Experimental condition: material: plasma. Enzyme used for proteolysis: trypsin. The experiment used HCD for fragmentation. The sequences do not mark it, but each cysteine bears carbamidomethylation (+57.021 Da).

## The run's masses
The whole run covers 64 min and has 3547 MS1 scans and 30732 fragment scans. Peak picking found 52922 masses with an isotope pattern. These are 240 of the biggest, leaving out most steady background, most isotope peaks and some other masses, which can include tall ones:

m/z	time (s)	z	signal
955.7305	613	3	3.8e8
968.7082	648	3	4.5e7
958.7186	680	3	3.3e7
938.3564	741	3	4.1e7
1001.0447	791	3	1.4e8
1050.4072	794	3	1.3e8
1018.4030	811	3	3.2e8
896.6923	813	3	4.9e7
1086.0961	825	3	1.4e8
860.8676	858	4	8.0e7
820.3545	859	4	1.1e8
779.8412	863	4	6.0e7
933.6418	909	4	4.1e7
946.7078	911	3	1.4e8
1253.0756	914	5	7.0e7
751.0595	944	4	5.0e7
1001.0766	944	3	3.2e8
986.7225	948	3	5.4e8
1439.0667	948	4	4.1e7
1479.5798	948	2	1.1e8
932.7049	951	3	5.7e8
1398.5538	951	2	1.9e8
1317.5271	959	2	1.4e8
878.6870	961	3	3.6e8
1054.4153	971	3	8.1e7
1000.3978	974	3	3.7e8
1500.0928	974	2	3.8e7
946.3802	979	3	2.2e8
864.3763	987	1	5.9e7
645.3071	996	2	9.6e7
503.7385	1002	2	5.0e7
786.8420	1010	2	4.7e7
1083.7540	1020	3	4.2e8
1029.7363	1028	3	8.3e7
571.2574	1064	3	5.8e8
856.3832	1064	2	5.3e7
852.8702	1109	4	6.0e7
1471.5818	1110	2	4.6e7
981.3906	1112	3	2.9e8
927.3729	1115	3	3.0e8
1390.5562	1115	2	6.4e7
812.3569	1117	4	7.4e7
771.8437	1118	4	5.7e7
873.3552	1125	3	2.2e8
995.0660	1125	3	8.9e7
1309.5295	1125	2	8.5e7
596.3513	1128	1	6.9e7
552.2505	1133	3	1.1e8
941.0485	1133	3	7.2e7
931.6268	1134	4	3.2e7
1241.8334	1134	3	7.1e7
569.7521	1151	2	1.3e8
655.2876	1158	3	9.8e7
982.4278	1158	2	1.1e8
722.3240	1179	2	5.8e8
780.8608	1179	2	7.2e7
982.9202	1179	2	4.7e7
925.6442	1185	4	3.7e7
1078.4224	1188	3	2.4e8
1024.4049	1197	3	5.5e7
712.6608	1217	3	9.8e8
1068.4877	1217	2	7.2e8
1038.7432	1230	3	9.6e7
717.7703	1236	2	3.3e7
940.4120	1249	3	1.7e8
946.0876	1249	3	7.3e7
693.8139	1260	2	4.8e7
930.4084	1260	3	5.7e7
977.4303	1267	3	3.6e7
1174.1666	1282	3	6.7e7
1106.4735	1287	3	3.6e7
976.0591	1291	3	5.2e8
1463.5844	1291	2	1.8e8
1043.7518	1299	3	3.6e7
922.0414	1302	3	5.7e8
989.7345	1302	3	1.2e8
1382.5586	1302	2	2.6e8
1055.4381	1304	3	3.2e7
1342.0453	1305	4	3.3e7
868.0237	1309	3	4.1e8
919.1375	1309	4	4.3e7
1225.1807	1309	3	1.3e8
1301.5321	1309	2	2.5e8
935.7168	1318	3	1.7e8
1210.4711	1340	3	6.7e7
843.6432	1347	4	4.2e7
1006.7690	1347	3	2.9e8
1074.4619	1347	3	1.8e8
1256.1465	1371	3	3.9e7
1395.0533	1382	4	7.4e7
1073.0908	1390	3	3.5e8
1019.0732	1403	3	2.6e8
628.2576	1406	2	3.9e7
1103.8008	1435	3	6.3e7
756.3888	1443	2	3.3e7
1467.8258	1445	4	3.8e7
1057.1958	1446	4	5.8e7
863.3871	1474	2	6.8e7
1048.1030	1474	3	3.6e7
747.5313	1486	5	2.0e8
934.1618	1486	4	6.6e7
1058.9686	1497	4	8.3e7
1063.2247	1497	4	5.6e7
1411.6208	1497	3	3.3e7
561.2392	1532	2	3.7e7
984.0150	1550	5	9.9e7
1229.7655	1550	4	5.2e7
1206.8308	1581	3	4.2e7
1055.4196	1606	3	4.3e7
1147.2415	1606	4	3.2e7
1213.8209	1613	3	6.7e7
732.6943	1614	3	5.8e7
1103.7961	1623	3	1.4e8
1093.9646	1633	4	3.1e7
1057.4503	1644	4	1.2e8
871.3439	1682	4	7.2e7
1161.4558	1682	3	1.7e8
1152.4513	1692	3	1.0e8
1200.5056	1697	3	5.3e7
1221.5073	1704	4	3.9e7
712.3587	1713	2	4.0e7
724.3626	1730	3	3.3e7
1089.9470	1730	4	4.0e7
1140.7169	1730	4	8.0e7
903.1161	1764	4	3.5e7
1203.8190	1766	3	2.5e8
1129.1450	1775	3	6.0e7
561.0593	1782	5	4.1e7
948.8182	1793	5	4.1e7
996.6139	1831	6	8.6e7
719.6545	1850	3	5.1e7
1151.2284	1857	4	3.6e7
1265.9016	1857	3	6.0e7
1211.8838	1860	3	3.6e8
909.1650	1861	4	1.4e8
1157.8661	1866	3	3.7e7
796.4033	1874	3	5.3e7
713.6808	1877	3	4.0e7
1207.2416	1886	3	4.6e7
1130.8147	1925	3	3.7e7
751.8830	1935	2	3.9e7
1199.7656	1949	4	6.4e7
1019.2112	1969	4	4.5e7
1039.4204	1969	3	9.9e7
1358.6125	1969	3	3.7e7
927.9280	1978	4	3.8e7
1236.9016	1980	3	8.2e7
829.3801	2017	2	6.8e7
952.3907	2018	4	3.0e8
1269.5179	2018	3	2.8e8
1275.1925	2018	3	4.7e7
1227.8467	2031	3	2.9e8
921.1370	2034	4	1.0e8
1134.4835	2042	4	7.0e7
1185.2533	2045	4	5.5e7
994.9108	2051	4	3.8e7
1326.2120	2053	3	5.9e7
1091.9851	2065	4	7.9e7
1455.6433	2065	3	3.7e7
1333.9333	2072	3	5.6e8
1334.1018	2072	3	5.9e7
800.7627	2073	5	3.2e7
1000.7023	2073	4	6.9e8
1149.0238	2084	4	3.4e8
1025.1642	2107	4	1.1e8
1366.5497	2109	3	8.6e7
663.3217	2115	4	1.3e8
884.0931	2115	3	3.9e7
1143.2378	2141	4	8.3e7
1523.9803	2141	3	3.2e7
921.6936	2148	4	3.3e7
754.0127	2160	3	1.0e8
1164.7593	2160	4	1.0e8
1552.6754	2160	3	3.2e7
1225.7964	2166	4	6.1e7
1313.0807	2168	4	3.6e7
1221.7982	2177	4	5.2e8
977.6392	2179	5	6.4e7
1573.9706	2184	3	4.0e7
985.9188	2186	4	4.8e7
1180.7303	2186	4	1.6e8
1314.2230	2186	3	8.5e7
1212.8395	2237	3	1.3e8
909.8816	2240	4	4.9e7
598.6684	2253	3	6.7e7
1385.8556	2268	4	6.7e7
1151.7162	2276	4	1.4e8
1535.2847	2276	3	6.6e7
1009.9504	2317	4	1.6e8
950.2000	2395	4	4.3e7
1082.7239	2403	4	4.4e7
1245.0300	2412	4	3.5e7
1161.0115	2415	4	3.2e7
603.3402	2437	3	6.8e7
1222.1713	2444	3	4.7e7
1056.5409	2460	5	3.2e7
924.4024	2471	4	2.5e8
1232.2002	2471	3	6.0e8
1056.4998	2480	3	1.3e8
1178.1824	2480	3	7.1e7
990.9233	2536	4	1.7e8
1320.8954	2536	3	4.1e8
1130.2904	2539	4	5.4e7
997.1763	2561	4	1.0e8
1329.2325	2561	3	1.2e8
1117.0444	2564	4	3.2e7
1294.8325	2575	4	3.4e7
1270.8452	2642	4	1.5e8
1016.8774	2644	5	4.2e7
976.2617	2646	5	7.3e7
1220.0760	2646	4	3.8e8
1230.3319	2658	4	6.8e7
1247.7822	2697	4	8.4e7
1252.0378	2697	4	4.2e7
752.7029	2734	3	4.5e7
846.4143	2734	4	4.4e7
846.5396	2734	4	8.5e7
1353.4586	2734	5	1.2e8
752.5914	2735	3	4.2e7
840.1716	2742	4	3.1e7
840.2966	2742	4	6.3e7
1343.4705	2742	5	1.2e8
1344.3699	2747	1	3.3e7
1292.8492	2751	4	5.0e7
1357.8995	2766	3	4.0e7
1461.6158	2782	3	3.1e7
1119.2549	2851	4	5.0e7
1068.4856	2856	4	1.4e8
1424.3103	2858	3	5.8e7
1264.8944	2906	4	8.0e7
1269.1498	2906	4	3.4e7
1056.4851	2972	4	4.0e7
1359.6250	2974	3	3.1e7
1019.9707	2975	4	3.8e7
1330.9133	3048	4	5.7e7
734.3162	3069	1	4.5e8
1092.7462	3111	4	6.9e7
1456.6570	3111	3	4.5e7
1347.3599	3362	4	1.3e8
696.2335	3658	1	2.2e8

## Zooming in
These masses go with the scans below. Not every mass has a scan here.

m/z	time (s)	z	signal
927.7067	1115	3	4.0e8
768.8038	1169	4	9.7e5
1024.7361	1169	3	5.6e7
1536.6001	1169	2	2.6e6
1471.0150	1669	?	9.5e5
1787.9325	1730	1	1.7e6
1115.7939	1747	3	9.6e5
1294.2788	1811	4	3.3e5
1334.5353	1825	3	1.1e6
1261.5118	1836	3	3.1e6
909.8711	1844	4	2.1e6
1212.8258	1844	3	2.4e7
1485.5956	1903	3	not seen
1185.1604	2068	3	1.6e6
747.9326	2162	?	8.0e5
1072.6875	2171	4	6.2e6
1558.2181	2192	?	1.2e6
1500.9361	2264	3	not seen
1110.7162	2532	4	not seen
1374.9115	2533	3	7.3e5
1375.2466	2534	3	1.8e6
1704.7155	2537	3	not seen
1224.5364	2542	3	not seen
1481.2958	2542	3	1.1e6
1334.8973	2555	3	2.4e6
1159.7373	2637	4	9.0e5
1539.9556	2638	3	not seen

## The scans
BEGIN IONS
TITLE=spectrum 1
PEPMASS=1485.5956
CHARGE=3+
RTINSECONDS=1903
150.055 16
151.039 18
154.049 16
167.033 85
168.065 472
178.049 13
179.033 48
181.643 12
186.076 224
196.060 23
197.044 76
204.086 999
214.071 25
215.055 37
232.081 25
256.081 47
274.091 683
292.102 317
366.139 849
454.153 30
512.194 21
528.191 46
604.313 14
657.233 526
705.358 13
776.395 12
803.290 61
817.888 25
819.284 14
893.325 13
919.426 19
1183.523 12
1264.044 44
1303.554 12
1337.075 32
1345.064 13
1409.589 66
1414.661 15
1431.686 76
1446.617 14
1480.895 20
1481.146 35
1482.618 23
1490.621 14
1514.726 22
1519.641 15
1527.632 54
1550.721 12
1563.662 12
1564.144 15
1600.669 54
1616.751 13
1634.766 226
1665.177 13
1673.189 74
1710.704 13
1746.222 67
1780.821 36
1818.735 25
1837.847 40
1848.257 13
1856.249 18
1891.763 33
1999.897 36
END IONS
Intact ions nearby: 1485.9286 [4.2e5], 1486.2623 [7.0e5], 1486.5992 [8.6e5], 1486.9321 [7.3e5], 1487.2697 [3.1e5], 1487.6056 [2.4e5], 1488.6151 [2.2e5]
Sequence: LNAENNATFYFK plus an N-glycan near 3023 Da; its composition is open (prob. 90%)
Fragment assignments: 204.086 is oxonium HexNAc; 366.139 is oxonium HexHexNAc; 274.091 is oxonium NeuAc-H2O; 657.233 is oxonium HexHexNAcNeuAc; 168.065 is oxonium HexNAc-2H2O; 292.102 is oxonium NeuAc; 1634.766 is Y1; 186.076 is oxonium HexNAc-H2O; 1431.686 is Y0; 528.191 is oxonium Hex2HexNAc; 1837.847 is Y2; 1999.897 is Y3; 817.888 is Y1²⁺; 919.426 is Y2²⁺; 604.313 is y4; 705.358 is y5; 776.395 is y6

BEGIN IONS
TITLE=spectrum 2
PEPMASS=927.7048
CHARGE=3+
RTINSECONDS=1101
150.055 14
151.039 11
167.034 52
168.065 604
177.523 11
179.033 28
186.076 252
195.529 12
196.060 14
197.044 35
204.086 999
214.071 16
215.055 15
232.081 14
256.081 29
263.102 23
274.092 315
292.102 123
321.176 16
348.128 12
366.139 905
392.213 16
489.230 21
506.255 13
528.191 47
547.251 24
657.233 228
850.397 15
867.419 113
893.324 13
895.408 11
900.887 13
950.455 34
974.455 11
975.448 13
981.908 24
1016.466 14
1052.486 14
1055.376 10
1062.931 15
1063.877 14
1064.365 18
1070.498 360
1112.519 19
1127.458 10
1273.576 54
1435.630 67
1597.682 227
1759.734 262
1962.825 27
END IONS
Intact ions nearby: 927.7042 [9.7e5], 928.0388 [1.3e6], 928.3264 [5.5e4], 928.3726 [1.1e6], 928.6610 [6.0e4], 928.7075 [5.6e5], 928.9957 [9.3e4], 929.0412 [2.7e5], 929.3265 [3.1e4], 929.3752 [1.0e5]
Sequence: DFVN(HexNAc4Hex5NeuAc1)ASSK (prob. 90%)
Fragment assignments: 204.086 is oxonium HexNAc; 366.139 is oxonium HexHexNAc; 168.065 is oxonium HexNAc-2H2O; 1070.498 is Y1; 274.092 is oxonium NeuAc-H2O; 1759.734 is Y5; 186.076 is oxonium HexNAc-H2O; 657.233 is oxonium HexHexNAcNeuAc; 1597.682 is Y4; 292.102 is oxonium NeuAc; 867.419 is Y0; 1435.630 is Y3; 1273.576 is Y2; 528.191 is oxonium Hex2HexNAc; 547.251 is b5; 263.102 is b2; 489.230 is y5-NH3; 392.213 is y4; 321.176 is y3; 506.255 is y5

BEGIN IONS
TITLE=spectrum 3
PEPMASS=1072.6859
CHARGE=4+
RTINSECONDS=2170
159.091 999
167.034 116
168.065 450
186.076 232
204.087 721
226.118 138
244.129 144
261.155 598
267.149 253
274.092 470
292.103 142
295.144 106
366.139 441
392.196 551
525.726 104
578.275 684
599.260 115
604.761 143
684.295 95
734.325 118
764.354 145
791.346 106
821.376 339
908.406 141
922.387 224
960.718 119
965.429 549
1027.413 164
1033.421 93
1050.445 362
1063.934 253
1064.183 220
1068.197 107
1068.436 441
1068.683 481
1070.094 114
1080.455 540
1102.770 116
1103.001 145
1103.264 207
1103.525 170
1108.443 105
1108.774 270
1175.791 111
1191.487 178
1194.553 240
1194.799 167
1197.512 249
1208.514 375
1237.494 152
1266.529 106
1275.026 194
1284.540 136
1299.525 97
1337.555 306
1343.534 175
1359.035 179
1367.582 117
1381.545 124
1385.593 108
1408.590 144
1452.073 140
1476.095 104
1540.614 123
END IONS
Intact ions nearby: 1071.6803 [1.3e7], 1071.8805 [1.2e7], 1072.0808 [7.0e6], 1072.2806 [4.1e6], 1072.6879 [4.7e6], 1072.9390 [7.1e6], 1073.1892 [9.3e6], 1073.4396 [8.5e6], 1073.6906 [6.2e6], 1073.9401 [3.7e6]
Sequence: FFTSHNGMQFSTWDNDNDKFEGNCAEQDGSGWWMNK (prob. 99%)
Fragment assignments: 159.091 is imm W; 578.275 is y4; 261.155 is y2; 392.196 is y3; 965.429 is y8; 1080.455 is y9; 1068.683 is precursor-NH3⁴⁺ 13C; 1068.436 is precursor-NH3⁴⁺; 1208.514 is y10; 1050.445 is b9; 821.376 is y6; 1337.555 is y11; 1108.774 is b28³⁺ 13C; 267.149 is a2; 1197.512 is b10; 922.387 is b8; 1275.026 is b21²⁺; 1359.035 is y23²⁺; 1191.487 is y10-NH3; 1027.413 is b26³⁺; 1237.494 is b32³⁺; 764.354 is y5; 1408.590 is y12; 244.129 is y2-NH3; 604.761 is y10²⁺; 908.406 is y7; 1452.073 is y24²⁺; 1284.540 is b11; 1540.614 is b26²⁺; 960.718 is b24³⁺; 734.325 is b6; 1367.582 is b12-H2O; 599.260 is b10²⁺; 1070.094 is b27³⁺; 1385.593 is b12; 1266.529 is b11-H2O; 295.144 is b2; 791.346 is b7; 1108.443 is b28³⁺; 1476.095 is b25²⁺; 525.726 is b9²⁺; 1299.525 is b33³⁺; 684.295 is b12-H2O²⁺; 1033.421 is b9-NH3

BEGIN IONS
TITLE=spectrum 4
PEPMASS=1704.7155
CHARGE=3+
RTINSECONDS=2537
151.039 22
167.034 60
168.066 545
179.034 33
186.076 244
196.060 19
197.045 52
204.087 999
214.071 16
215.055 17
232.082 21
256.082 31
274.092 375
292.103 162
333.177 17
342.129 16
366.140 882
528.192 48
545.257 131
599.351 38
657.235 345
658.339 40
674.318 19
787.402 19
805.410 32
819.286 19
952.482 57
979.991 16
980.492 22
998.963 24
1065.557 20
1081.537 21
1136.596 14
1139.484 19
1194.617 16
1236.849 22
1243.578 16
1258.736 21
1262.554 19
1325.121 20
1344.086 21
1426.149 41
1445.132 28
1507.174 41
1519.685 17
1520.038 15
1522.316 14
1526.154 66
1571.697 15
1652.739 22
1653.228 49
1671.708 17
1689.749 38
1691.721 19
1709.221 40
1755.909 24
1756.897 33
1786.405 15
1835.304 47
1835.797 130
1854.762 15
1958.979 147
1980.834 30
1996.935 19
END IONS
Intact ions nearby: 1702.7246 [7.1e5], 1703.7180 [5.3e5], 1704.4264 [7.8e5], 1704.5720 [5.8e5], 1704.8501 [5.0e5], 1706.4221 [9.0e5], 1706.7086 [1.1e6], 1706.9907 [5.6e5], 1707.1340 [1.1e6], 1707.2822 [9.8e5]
Sequence: YLGNATAIFFLPDEGK carrying about 3356 Da of N-glycan of unsettled composition (prob. 90%)
Fragment assignments: 204.087 is oxonium HexNAc; 366.140 is oxonium HexHexNAc; 168.066 is oxonium HexNAc-2H2O; 274.092 is oxonium NeuAc-H2O; 657.235 is oxonium HexHexNAcNeuAc; 186.076 is oxonium HexNAc-H2O; 292.103 is oxonium NeuAc; 1958.979 is Y1; 545.257 is y5; 952.482 is y8; 528.192 is oxonium Hex2HexNAc; 658.339 is y6; 805.410 is y7; 1755.909 is Y0; 980.492 is Y1²⁺ 13C; 1081.537 is b10-NH3; 1065.557 is y9; 787.402 is b8-NH3; 674.318 is b7-NH3; 333.177 is y3; 979.991 is Y1²⁺; 1243.578 is Y4²⁺; 1194.617 is b11-NH3; 342.129 is int(PDE); 1136.596 is y10

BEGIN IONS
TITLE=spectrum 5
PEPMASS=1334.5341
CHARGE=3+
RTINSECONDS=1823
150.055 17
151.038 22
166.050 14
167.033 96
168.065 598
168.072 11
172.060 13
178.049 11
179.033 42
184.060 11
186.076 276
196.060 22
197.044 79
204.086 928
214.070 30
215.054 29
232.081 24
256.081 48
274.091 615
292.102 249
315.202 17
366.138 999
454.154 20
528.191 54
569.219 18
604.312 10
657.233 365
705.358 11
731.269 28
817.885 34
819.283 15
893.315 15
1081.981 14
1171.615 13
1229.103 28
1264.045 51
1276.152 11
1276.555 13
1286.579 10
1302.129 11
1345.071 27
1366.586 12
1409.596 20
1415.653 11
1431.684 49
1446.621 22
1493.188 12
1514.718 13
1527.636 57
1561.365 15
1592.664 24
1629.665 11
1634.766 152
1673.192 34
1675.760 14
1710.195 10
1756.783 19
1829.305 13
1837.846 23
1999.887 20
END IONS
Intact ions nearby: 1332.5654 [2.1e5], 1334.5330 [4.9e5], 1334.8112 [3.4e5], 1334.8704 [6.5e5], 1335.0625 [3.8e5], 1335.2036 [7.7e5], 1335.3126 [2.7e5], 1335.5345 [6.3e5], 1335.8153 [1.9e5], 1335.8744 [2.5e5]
Sequence: no confident match

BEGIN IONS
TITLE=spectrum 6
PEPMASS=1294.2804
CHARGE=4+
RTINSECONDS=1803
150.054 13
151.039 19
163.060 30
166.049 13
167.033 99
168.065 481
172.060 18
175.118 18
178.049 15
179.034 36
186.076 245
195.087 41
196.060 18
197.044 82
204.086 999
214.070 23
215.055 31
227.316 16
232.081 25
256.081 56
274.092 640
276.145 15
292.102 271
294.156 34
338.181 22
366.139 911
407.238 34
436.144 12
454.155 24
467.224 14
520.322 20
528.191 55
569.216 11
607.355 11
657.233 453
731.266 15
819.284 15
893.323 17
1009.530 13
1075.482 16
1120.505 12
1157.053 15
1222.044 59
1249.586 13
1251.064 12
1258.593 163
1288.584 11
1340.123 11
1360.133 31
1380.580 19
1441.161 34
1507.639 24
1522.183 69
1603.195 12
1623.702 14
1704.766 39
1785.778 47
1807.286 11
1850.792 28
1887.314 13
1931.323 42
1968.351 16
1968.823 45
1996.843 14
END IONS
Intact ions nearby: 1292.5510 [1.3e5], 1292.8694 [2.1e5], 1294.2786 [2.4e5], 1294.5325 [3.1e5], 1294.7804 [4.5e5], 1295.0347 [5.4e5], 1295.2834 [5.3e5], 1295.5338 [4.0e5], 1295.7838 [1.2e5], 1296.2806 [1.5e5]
Sequence: HGVIISSTVDTYEN(HexNAc5Hex6NeuAc3)GSSVEYR (prob. 90%)
Fragment assignments: 204.086 is oxonium HexNAc; 366.139 is oxonium HexHexNAc; 274.092 is oxonium NeuAc-H2O; 168.065 is oxonium HexNAc-2H2O; 657.233 is oxonium HexHexNAcNeuAc; 292.102 is oxonium NeuAc; 186.076 is oxonium HexNAc-H2O; 1258.593 is Y1²⁺; 1522.183 is Y4²⁺; 528.191 is oxonium Hex2HexNAc; 195.087 is b2; 407.238 is b4; 1441.161 is Y3²⁺; 294.156 is b3; 1360.133 is Y2²⁺; 338.181 is y2; 520.322 is b5; 175.118 is y1; 276.145 is b3-H2O; 1157.053 is Y0²⁺; 467.224 is y3; 1009.530 is b10; 1603.195 is Y5²⁺; 607.355 is b6

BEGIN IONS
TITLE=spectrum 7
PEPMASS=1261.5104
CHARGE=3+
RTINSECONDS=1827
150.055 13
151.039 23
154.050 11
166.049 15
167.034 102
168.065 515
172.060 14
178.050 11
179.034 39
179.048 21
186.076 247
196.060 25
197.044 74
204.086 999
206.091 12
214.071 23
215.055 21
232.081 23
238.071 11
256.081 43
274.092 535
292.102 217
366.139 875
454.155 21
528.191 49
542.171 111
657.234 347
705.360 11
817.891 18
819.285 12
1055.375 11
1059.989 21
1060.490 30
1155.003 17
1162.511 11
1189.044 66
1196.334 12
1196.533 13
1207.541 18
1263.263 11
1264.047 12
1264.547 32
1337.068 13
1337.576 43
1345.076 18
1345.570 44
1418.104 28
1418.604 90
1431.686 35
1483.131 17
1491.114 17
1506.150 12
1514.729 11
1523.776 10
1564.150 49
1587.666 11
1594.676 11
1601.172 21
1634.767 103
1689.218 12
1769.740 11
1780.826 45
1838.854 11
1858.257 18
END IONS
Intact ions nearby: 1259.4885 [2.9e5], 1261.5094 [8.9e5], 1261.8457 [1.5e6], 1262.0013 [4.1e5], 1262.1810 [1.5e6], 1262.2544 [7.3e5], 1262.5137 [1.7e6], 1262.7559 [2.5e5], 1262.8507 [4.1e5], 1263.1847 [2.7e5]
Sequence: no confident match

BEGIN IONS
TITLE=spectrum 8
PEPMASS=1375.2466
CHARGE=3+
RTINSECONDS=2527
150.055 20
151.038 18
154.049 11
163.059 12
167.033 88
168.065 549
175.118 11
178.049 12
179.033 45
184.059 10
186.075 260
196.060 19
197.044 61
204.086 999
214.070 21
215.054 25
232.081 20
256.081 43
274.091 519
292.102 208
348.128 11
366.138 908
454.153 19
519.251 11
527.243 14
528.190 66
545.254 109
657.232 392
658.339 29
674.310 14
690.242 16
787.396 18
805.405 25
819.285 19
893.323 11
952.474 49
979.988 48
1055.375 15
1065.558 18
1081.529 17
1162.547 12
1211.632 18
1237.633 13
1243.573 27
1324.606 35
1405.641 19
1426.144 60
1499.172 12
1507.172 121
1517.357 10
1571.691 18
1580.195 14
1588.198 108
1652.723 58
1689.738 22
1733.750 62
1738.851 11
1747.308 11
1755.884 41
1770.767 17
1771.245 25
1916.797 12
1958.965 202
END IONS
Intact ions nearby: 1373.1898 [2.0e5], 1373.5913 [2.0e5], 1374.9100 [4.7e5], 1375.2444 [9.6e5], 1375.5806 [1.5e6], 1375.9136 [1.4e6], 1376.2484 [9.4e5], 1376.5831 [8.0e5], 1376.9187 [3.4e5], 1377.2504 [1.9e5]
Sequence: YLGN(HexNAc4Hex6NeuAc2)ATAIFFLPDEGK selected as M+1 (prob. 90%)
Fragment assignments: 204.086 is oxonium HexNAc; 366.138 is oxonium HexHexNAc; 168.065 is oxonium HexNAc-2H2O; 274.091 is oxonium NeuAc-H2O; 657.232 is oxonium HexHexNAcNeuAc; 186.075 is oxonium HexNAc-H2O; 292.102 is oxonium NeuAc; 1958.965 is Y1; 545.254 is y5; 528.190 is oxonium Hex2HexNAc; 952.474 is y8; 979.988 is Y1²⁺; 1755.884 is Y0; 1324.606 is Y5²⁺; 658.339 is y6; 1243.573 is Y4²⁺; 805.405 is y7; 1211.632 is b11; 1065.558 is y9; 787.396 is b8-NH3; 1081.529 is b10-NH3; 527.243 is y5-H2O; 674.310 is b7-NH3; 1237.633 is y11; 1162.547 is Y3²⁺; 519.251 is b5

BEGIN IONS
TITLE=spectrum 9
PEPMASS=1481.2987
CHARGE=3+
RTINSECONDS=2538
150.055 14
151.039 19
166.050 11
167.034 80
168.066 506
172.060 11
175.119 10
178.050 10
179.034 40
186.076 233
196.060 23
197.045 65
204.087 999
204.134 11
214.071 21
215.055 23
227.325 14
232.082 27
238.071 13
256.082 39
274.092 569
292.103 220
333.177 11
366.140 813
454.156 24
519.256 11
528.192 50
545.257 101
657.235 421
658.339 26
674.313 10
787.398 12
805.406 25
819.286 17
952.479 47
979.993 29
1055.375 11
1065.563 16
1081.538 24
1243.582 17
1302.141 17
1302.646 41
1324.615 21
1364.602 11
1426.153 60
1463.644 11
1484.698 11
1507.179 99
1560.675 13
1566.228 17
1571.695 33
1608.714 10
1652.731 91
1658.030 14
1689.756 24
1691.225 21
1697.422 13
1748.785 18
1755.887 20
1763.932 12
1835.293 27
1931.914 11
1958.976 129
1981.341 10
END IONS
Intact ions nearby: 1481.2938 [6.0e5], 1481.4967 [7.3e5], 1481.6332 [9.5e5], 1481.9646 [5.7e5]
Sequence: YLGN(HexNAc7Hex6NeuAc1)ATAIFFLPDEGK selected as M+1 (prob. 90%)
Fragment assignments: 204.087 is oxonium HexNAc; 366.140 is oxonium HexHexNAc; 274.092 is oxonium NeuAc-H2O; 168.066 is oxonium HexNAc-2H2O; 657.235 is oxonium HexHexNAcNeuAc; 186.076 is oxonium HexNAc-H2O; 292.103 is oxonium NeuAc; 1958.976 is Y1; 545.257 is y5; 528.192 is oxonium Hex2HexNAc; 952.479 is y8; 979.993 is Y1²⁺; 658.339 is y6; 805.406 is y7; 1081.538 is b10-NH3; 1324.615 is Y5²⁺; 1755.887 is Y0; 1243.582 is Y4²⁺; 1065.563 is y9; 787.398 is b8-NH3; 333.177 is y3; 204.134 is y2; 519.256 is b5; 674.313 is b7-NH3

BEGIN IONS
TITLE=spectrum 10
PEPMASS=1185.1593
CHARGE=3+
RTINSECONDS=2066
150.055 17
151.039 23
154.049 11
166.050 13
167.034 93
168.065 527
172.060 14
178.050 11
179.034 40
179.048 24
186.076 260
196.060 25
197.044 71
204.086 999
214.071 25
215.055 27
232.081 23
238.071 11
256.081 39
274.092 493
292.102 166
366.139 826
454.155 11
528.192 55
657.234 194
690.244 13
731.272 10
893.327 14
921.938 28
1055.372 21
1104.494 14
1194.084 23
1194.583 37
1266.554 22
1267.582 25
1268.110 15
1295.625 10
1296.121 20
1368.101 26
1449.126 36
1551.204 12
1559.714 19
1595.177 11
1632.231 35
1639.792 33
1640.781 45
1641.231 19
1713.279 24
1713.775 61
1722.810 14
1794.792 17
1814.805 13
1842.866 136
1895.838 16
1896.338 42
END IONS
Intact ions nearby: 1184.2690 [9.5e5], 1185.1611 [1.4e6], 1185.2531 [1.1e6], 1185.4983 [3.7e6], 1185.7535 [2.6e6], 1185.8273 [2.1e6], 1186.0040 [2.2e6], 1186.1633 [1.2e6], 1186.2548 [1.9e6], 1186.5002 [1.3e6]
Sequence: unidentified

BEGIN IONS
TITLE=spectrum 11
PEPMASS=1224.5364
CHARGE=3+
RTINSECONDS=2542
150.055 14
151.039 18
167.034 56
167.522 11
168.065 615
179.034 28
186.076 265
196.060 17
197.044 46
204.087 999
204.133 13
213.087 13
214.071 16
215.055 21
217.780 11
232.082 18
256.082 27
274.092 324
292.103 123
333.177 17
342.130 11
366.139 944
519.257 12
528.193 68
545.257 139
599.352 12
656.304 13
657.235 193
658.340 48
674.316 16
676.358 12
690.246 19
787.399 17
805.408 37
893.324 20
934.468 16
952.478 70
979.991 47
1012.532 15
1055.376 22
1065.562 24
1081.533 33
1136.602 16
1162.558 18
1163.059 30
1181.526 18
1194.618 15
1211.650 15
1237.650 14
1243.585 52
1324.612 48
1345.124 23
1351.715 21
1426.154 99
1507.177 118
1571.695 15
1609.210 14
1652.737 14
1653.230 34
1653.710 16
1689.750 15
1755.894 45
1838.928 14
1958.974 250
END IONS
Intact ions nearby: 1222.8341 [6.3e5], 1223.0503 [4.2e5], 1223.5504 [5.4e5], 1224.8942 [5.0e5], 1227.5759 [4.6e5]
Sequence: YLGN(HexNAc4Hex5NeuAc1)ATAIFFLPDEGK selected as M+2 (prob. 90%)
Fragment assignments: 204.087 is oxonium HexNAc; 366.139 is oxonium HexHexNAc; 168.065 is oxonium HexNAc-2H2O; 274.092 is oxonium NeuAc-H2O; 186.076 is oxonium HexNAc-H2O; 1958.974 is Y1; 657.235 is oxonium HexHexNAcNeuAc; 545.257 is y5; 292.103 is oxonium NeuAc; 952.478 is y8; 528.193 is oxonium Hex2HexNAc; 1243.585 is Y4²⁺; 658.340 is y6; 1324.612 is Y5²⁺; 979.991 is Y1²⁺; 1755.894 is Y0; 805.408 is y7; 1081.533 is b10-NH3; 1163.059 is Y3²⁺ 13C; 1065.562 is y9; 1162.558 is Y3²⁺; 333.177 is y3; 787.399 is b8-NH3; 1136.602 is y10; 934.468 is b9-NH3; 674.316 is b7-NH3; 1194.618 is b11-NH3; 1211.650 is b11; 1237.650 is y11; 204.133 is y2; 213.087 is int(PD); 519.257 is b5; 342.130 is int(PDE)

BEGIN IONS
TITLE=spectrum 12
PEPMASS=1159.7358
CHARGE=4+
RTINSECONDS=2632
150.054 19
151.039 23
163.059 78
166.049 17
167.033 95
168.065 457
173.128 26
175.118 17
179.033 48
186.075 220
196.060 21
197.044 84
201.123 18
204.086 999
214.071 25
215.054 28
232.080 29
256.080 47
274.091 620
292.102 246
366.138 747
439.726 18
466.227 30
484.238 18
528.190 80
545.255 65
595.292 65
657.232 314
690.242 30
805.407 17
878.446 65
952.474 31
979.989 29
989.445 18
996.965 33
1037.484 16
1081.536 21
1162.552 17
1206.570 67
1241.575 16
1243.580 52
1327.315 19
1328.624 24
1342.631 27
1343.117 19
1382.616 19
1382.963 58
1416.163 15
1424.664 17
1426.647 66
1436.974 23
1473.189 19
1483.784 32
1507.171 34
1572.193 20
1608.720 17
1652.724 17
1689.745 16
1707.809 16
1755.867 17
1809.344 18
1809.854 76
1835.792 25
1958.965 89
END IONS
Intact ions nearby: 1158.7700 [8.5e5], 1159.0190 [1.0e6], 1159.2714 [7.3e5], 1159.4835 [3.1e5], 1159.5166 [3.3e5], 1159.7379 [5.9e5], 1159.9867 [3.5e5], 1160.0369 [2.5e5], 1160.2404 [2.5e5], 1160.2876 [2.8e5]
Sequence: YLGNATAIFFLPDEGK carrying about 2880 Da of N-glycan of unsettled composition (prob. 90%)
Fragment assignments: 204.086 is oxonium HexNAc; 366.138 is oxonium HexHexNAc; 168.065 is oxonium HexNAc-2H2O; 186.075 is oxonium HexNAc-H2O; 1958.965 is Y1; 528.190 is oxonium Hex2HexNAc; 878.446 is Y0²⁺; 545.255 is y5; 1243.580 is Y4²⁺; 952.474 is y8; 979.989 is Y1²⁺; 1081.536 is b10-NH3; 439.726 is Y0⁴⁺; 805.407 is y7; 1755.867 is Y0; 1162.552 is Y3²⁺

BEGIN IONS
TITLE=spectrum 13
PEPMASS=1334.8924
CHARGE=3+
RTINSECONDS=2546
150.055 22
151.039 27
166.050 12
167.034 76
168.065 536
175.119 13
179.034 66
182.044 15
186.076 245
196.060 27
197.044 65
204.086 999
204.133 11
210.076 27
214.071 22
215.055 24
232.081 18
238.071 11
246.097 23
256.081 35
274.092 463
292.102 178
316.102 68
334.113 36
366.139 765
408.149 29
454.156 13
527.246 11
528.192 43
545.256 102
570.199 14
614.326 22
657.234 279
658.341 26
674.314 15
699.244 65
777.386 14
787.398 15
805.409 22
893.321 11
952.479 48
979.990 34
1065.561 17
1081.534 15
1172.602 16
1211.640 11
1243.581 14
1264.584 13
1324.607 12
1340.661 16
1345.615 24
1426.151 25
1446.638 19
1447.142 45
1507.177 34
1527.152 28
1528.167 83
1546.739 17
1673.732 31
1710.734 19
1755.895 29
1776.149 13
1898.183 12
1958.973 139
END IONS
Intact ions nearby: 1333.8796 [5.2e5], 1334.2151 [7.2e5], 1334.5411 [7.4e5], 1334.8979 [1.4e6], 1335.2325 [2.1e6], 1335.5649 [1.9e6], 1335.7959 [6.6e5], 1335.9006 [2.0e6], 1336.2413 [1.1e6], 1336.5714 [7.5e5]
Sequence: YLGNATAIFFLPDEGK carrying about 2246 Da of N-glycan of unsettled composition, taking the precursor as the M+1 isotope peak (prob. 90%)
Fragment assignments: 204.086 is oxonium HexNAc; 366.139 is oxonium HexHexNAc; 168.065 is oxonium HexNAc-2H2O; 274.092 is oxonium NeuAc-H2O; 657.234 is oxonium HexHexNAcNeuAc; 186.076 is oxonium HexNAc-H2O; 292.102 is oxonium NeuAc; 1958.973 is Y1; 545.256 is y5; 952.479 is y8; 528.192 is oxonium Hex2HexNAc; 979.990 is Y1²⁺; 1755.895 is Y0; 658.341 is y6; 805.409 is y7; 1065.561 is y9; 674.314 is b7-NH3; 787.398 is b8-NH3; 1081.534 is b10-NH3; 1243.581 is Y4²⁺; 1324.607 is Y5²⁺; 527.246 is y5-H2O; 1211.640 is b11; 204.133 is y2

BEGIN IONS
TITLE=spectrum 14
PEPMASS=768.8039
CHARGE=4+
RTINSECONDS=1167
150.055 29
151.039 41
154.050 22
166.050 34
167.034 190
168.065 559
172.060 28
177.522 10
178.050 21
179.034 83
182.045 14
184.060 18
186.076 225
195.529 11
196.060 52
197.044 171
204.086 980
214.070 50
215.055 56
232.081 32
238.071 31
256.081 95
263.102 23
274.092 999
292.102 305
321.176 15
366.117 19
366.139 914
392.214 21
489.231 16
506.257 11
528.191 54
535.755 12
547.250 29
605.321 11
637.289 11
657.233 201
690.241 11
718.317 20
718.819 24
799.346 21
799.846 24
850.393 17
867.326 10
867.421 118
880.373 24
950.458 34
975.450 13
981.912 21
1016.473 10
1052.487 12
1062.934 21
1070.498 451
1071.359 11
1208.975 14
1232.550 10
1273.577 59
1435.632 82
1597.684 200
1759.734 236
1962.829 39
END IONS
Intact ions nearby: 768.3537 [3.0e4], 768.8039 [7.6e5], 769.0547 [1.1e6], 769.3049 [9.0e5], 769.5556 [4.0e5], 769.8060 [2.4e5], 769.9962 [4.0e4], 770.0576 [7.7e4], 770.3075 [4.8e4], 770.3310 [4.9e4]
Sequence: DFVN(HexNAc4Hex5NeuAc2)ASSK (prob. 90%)
Fragment assignments: 274.092 is oxonium NeuAc-H2O; 204.086 is oxonium HexNAc; 366.139 is oxonium HexHexNAc; 168.065 is oxonium HexNAc-2H2O; 1070.498 is Y1; 292.102 is oxonium NeuAc; 1759.734 is Y5; 186.076 is oxonium HexNAc-H2O; 657.233 is oxonium HexHexNAcNeuAc; 1597.684 is Y4; 867.421 is Y0; 1435.632 is Y3; 1273.577 is Y2; 528.191 is oxonium Hex2HexNAc; 547.250 is b5; 880.373 is Y5²⁺; 718.819 is Y3²⁺ 13C; 799.846 is Y4²⁺ 13C; 263.102 is b2; 799.346 is Y4²⁺; 392.214 is y4; 718.317 is Y3²⁺; 489.231 is y5-NH3; 321.176 is y3; 535.755 is Y1²⁺; 506.257 is y5; 605.321 is y6; 637.289 is Y2²⁺

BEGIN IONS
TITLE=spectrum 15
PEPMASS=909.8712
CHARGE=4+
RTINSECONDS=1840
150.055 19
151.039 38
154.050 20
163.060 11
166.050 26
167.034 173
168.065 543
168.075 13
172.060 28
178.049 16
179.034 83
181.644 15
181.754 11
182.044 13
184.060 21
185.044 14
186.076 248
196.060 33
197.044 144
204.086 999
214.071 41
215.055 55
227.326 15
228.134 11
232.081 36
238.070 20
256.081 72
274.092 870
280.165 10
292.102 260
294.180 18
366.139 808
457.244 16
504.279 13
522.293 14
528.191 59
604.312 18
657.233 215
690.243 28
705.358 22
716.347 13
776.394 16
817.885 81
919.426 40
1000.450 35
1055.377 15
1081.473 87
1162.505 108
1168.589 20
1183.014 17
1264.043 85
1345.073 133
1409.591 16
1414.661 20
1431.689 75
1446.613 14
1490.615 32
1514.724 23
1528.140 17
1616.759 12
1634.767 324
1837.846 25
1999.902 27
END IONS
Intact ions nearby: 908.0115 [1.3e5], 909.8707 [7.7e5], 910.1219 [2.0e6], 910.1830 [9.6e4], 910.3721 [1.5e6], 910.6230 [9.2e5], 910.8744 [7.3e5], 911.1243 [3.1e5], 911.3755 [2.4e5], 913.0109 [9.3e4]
Sequence: LNAENN(HexNAc4Hex5NeuAc2)ATFYFK (prob. 90%)
Fragment assignments: 204.086 is oxonium HexNAc; 274.092 is oxonium NeuAc-H2O; 366.139 is oxonium HexHexNAc; 168.065 is oxonium HexNAc-2H2O; 1634.767 is Y1; 292.102 is oxonium NeuAc; 186.076 is oxonium HexNAc-H2O; 657.233 is oxonium HexHexNAcNeuAc; 1162.505 is Y5²⁺; 1081.473 is Y4²⁺; 817.885 is Y1²⁺; 1431.689 is Y0; 528.191 is oxonium Hex2HexNAc; 919.426 is Y2²⁺; 1000.450 is Y3²⁺; 1999.902 is Y3; 1837.846 is Y2; 705.358 is y5; 604.312 is y4; 294.180 is y2; 776.394 is y6; 457.244 is y3; 716.347 is Y0²⁺; 228.134 is b2

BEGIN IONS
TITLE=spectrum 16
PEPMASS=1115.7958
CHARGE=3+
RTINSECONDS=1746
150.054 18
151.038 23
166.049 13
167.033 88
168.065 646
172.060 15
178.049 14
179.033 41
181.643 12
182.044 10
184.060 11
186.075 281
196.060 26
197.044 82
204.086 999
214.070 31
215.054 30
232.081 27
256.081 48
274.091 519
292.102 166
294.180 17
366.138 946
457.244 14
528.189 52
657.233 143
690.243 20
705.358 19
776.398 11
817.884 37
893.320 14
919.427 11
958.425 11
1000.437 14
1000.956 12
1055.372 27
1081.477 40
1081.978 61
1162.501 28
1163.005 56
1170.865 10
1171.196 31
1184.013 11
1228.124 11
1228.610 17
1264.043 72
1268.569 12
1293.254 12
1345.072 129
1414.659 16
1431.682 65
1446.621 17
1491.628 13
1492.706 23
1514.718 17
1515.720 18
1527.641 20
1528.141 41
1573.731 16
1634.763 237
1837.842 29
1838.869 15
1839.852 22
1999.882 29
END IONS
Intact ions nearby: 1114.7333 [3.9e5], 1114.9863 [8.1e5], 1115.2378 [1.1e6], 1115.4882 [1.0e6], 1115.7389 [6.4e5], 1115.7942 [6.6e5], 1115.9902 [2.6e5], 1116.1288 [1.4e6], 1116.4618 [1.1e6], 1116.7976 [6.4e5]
Sequence: LNAENN(HexNAc4Hex5NeuAc1)ATFYFK (prob. 90%)
Fragment assignments: 204.086 is oxonium HexNAc; 366.138 is oxonium HexHexNAc; 168.065 is oxonium HexNAc-2H2O; 274.091 is oxonium NeuAc-H2O; 186.075 is oxonium HexNAc-H2O; 1634.763 is Y1; 292.102 is oxonium NeuAc; 657.233 is oxonium HexHexNAcNeuAc; 1431.682 is Y0; 1081.978 is Y4²⁺ 13C; 1163.005 is Y5²⁺ 13C; 528.189 is oxonium Hex2HexNAc; 1081.477 is Y4²⁺; 817.884 is Y1²⁺; 1999.882 is Y3; 1837.842 is Y2; 1162.501 is Y5²⁺; 705.358 is y5; 294.180 is y2; 457.244 is y3; 1000.437 is Y3²⁺; 1268.569 is b11-NH3; 919.427 is Y2²⁺; 958.425 is b9-NH3; 776.398 is y6

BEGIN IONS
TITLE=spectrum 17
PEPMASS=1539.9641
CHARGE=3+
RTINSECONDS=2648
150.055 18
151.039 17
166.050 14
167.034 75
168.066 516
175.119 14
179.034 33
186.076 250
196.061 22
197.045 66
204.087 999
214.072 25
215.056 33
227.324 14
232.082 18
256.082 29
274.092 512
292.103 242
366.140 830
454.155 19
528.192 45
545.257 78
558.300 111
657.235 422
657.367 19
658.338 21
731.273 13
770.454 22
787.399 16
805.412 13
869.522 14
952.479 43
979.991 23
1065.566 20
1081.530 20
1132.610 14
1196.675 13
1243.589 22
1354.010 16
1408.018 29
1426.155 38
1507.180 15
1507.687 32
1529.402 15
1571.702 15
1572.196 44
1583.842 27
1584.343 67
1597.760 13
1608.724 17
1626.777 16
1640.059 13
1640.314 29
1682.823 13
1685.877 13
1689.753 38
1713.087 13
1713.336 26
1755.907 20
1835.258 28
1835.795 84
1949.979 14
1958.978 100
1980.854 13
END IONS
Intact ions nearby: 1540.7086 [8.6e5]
Sequence: YLGN(HexNAc5Hex6NeuAc3)ATAIFFLPDEGK selected as M+1 (prob. 90%)
Fragment assignments: 204.087 is oxonium HexNAc; 366.140 is oxonium HexHexNAc; 168.066 is oxonium HexNAc-2H2O; 274.092 is oxonium NeuAc-H2O; 657.235 is oxonium HexHexNAcNeuAc; 186.076 is oxonium HexNAc-H2O; 292.103 is oxonium NeuAc; 1958.978 is Y1; 545.257 is y5; 528.192 is oxonium Hex2HexNAc; 952.479 is y8; 979.991 is Y1²⁺; 1243.589 is Y4²⁺; 658.338 is y6; 1065.566 is y9; 1755.907 is Y0; 1081.530 is b10-NH3; 787.399 is b8-NH3; 805.412 is y7

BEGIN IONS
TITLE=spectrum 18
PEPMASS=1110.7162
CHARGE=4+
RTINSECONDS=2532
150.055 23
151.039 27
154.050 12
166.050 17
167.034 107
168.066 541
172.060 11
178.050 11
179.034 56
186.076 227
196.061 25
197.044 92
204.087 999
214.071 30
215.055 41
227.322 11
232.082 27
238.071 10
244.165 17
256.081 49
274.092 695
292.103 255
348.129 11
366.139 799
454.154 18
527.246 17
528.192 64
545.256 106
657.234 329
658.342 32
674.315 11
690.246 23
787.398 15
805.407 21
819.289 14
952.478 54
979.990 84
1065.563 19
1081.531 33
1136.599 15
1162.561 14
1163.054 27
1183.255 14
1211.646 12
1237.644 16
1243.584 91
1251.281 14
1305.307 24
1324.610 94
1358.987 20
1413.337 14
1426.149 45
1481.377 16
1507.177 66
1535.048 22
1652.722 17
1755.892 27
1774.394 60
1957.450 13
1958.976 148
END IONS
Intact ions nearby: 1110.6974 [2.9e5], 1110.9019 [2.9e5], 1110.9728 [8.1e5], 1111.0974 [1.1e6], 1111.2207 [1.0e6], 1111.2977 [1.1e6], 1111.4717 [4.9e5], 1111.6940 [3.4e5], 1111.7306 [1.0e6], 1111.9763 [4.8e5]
Sequence: YLGNATAIFFLPDEGK with an N-glycan of about 2684 Da, composition not settled (prob. 90%)
Fragment assignments: 204.087 is oxonium HexNAc; 366.139 is oxonium HexHexNAc; 274.092 is oxonium NeuAc-H2O; 168.066 is oxonium HexNAc-2H2O; 657.234 is oxonium HexHexNAcNeuAc; 292.103 is oxonium NeuAc; 186.076 is oxonium HexNAc-H2O; 1958.976 is Y1; 545.256 is y5; 1324.610 is Y5²⁺; 1243.584 is Y4²⁺; 979.990 is Y1²⁺; 528.192 is oxonium Hex2HexNAc; 952.478 is y8; 1081.531 is b10-NH3; 658.342 is y6; 1163.054 is Y3²⁺ 13C; 1755.892 is Y0; 805.407 is y7; 1065.563 is y9; 527.246 is y5-H2O; 1237.644 is y11; 787.398 is b8-NH3; 1136.599 is y10; 1162.561 is Y3²⁺; 1211.646 is b11; 674.315 is b7-NH3

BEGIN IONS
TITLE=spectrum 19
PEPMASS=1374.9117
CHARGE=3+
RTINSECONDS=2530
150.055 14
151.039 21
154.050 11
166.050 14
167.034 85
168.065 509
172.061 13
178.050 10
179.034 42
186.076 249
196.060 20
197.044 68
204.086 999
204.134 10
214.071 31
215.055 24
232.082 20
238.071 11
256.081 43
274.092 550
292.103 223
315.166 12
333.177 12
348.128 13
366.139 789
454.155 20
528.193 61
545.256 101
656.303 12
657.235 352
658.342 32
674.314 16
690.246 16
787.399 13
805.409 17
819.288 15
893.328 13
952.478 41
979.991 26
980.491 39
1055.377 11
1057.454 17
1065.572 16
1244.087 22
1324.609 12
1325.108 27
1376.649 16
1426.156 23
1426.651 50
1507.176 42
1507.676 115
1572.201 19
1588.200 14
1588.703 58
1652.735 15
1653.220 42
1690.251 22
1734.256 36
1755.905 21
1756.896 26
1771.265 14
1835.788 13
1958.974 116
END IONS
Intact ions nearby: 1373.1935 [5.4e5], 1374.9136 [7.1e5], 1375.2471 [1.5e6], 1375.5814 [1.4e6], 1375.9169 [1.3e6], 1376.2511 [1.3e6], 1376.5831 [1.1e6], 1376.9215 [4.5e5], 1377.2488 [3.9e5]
Sequence: YLGN(HexNAc4Hex6NeuAc2)ATAIFFLPDEGK (prob. 90%)
Fragment assignments: 204.086 is oxonium HexNAc; 366.139 is oxonium HexHexNAc; 274.092 is oxonium NeuAc-H2O; 168.065 is oxonium HexNAc-2H2O; 657.235 is oxonium HexHexNAcNeuAc; 186.076 is oxonium HexNAc-H2O; 292.103 is oxonium NeuAc; 1958.974 is Y1; 545.256 is y5; 528.193 is oxonium Hex2HexNAc; 952.478 is y8; 980.491 is Y1²⁺ 13C; 658.342 is y6; 1325.108 is Y5²⁺ 13C; 1756.896 is Y0 13C; 979.991 is Y1²⁺; 1755.905 is Y0; 805.409 is y7; 674.314 is b7-NH3; 787.399 is b8-NH3; 1324.609 is Y5²⁺; 315.166 is y3-H2O; 333.177 is y3; 204.134 is y2

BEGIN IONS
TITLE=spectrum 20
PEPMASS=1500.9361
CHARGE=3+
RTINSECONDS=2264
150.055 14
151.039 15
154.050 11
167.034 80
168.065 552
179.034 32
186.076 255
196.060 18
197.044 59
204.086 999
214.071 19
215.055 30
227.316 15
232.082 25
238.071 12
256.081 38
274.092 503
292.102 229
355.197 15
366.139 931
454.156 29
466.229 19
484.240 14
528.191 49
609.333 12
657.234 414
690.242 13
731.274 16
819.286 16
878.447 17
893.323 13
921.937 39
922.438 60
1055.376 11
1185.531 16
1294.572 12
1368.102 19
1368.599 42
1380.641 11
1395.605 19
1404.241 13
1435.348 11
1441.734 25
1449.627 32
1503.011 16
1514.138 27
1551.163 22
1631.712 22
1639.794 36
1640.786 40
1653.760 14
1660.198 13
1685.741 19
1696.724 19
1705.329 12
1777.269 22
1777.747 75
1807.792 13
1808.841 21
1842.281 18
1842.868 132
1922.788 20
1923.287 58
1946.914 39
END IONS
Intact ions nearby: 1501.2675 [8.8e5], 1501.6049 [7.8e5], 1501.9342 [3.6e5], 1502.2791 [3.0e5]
Sequence: no confident match

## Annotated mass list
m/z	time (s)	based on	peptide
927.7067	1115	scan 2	DFVN(HexNAc4Hex5NeuAc1)ASSK
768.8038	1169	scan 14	DFVN(HexNAc4Hex5NeuAc2)ASSK
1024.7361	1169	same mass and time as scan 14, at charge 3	DFVN(HexNAc4Hex5NeuAc2)ASSK
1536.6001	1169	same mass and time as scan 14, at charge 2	DFVN(HexNAc4Hex5NeuAc2)ASSK
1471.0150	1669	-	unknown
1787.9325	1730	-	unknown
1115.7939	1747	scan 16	LNAENN(HexNAc4Hex5NeuAc1)ATFYFK
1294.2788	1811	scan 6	HGVIISSTVDTYEN(HexNAc5Hex6NeuAc3)GSSVEYR
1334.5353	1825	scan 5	unknown
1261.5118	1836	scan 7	unknown
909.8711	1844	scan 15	LNAENN(HexNAc4Hex5NeuAc2)ATFYFK
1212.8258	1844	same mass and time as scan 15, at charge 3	LNAENN(HexNAc4Hex5NeuAc2)ATFYFK
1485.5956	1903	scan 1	LNAENNATFYFK carrying about 3023 Da of N-glycan of unsettled composition
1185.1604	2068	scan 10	unknown
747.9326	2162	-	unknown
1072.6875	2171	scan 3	FFTSHNGMQFSTWDNDNDKFEGNCAEQDGSGWWMNK
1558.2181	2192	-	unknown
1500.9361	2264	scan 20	unknown
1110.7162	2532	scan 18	YLGNATAIFFLPDEGK carrying about 2684 Da of N-glycan of unsettled composition
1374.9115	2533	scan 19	YLGN(HexNAc4Hex6NeuAc2)ATAIFFLPDEGK
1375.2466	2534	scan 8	YLGN(HexNAc4Hex6NeuAc2)ATAIFFLPDEGK selected as M+1
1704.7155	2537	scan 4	YLGNATAIFFLPDEGK plus an N-glycan near 3356 Da; its composition is open
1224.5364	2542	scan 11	YLGN(HexNAc4Hex5NeuAc1)ATAIFFLPDEGK selected as M+2
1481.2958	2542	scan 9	YLGN(HexNAc7Hex6NeuAc1)ATAIFFLPDEGK selected as M+1
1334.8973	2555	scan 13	YLGNATAIFFLPDEGK carrying about 2246 Da of N-glycan of unsettled composition, taking the precursor as the M+1 isotope peak
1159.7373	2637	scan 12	YLGNATAIFFLPDEGK with an N-glycan of about 2880 Da, composition not settled
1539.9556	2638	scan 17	YLGN(HexNAc5Hex6NeuAc3)ATAIFFLPDEGK selected as M+1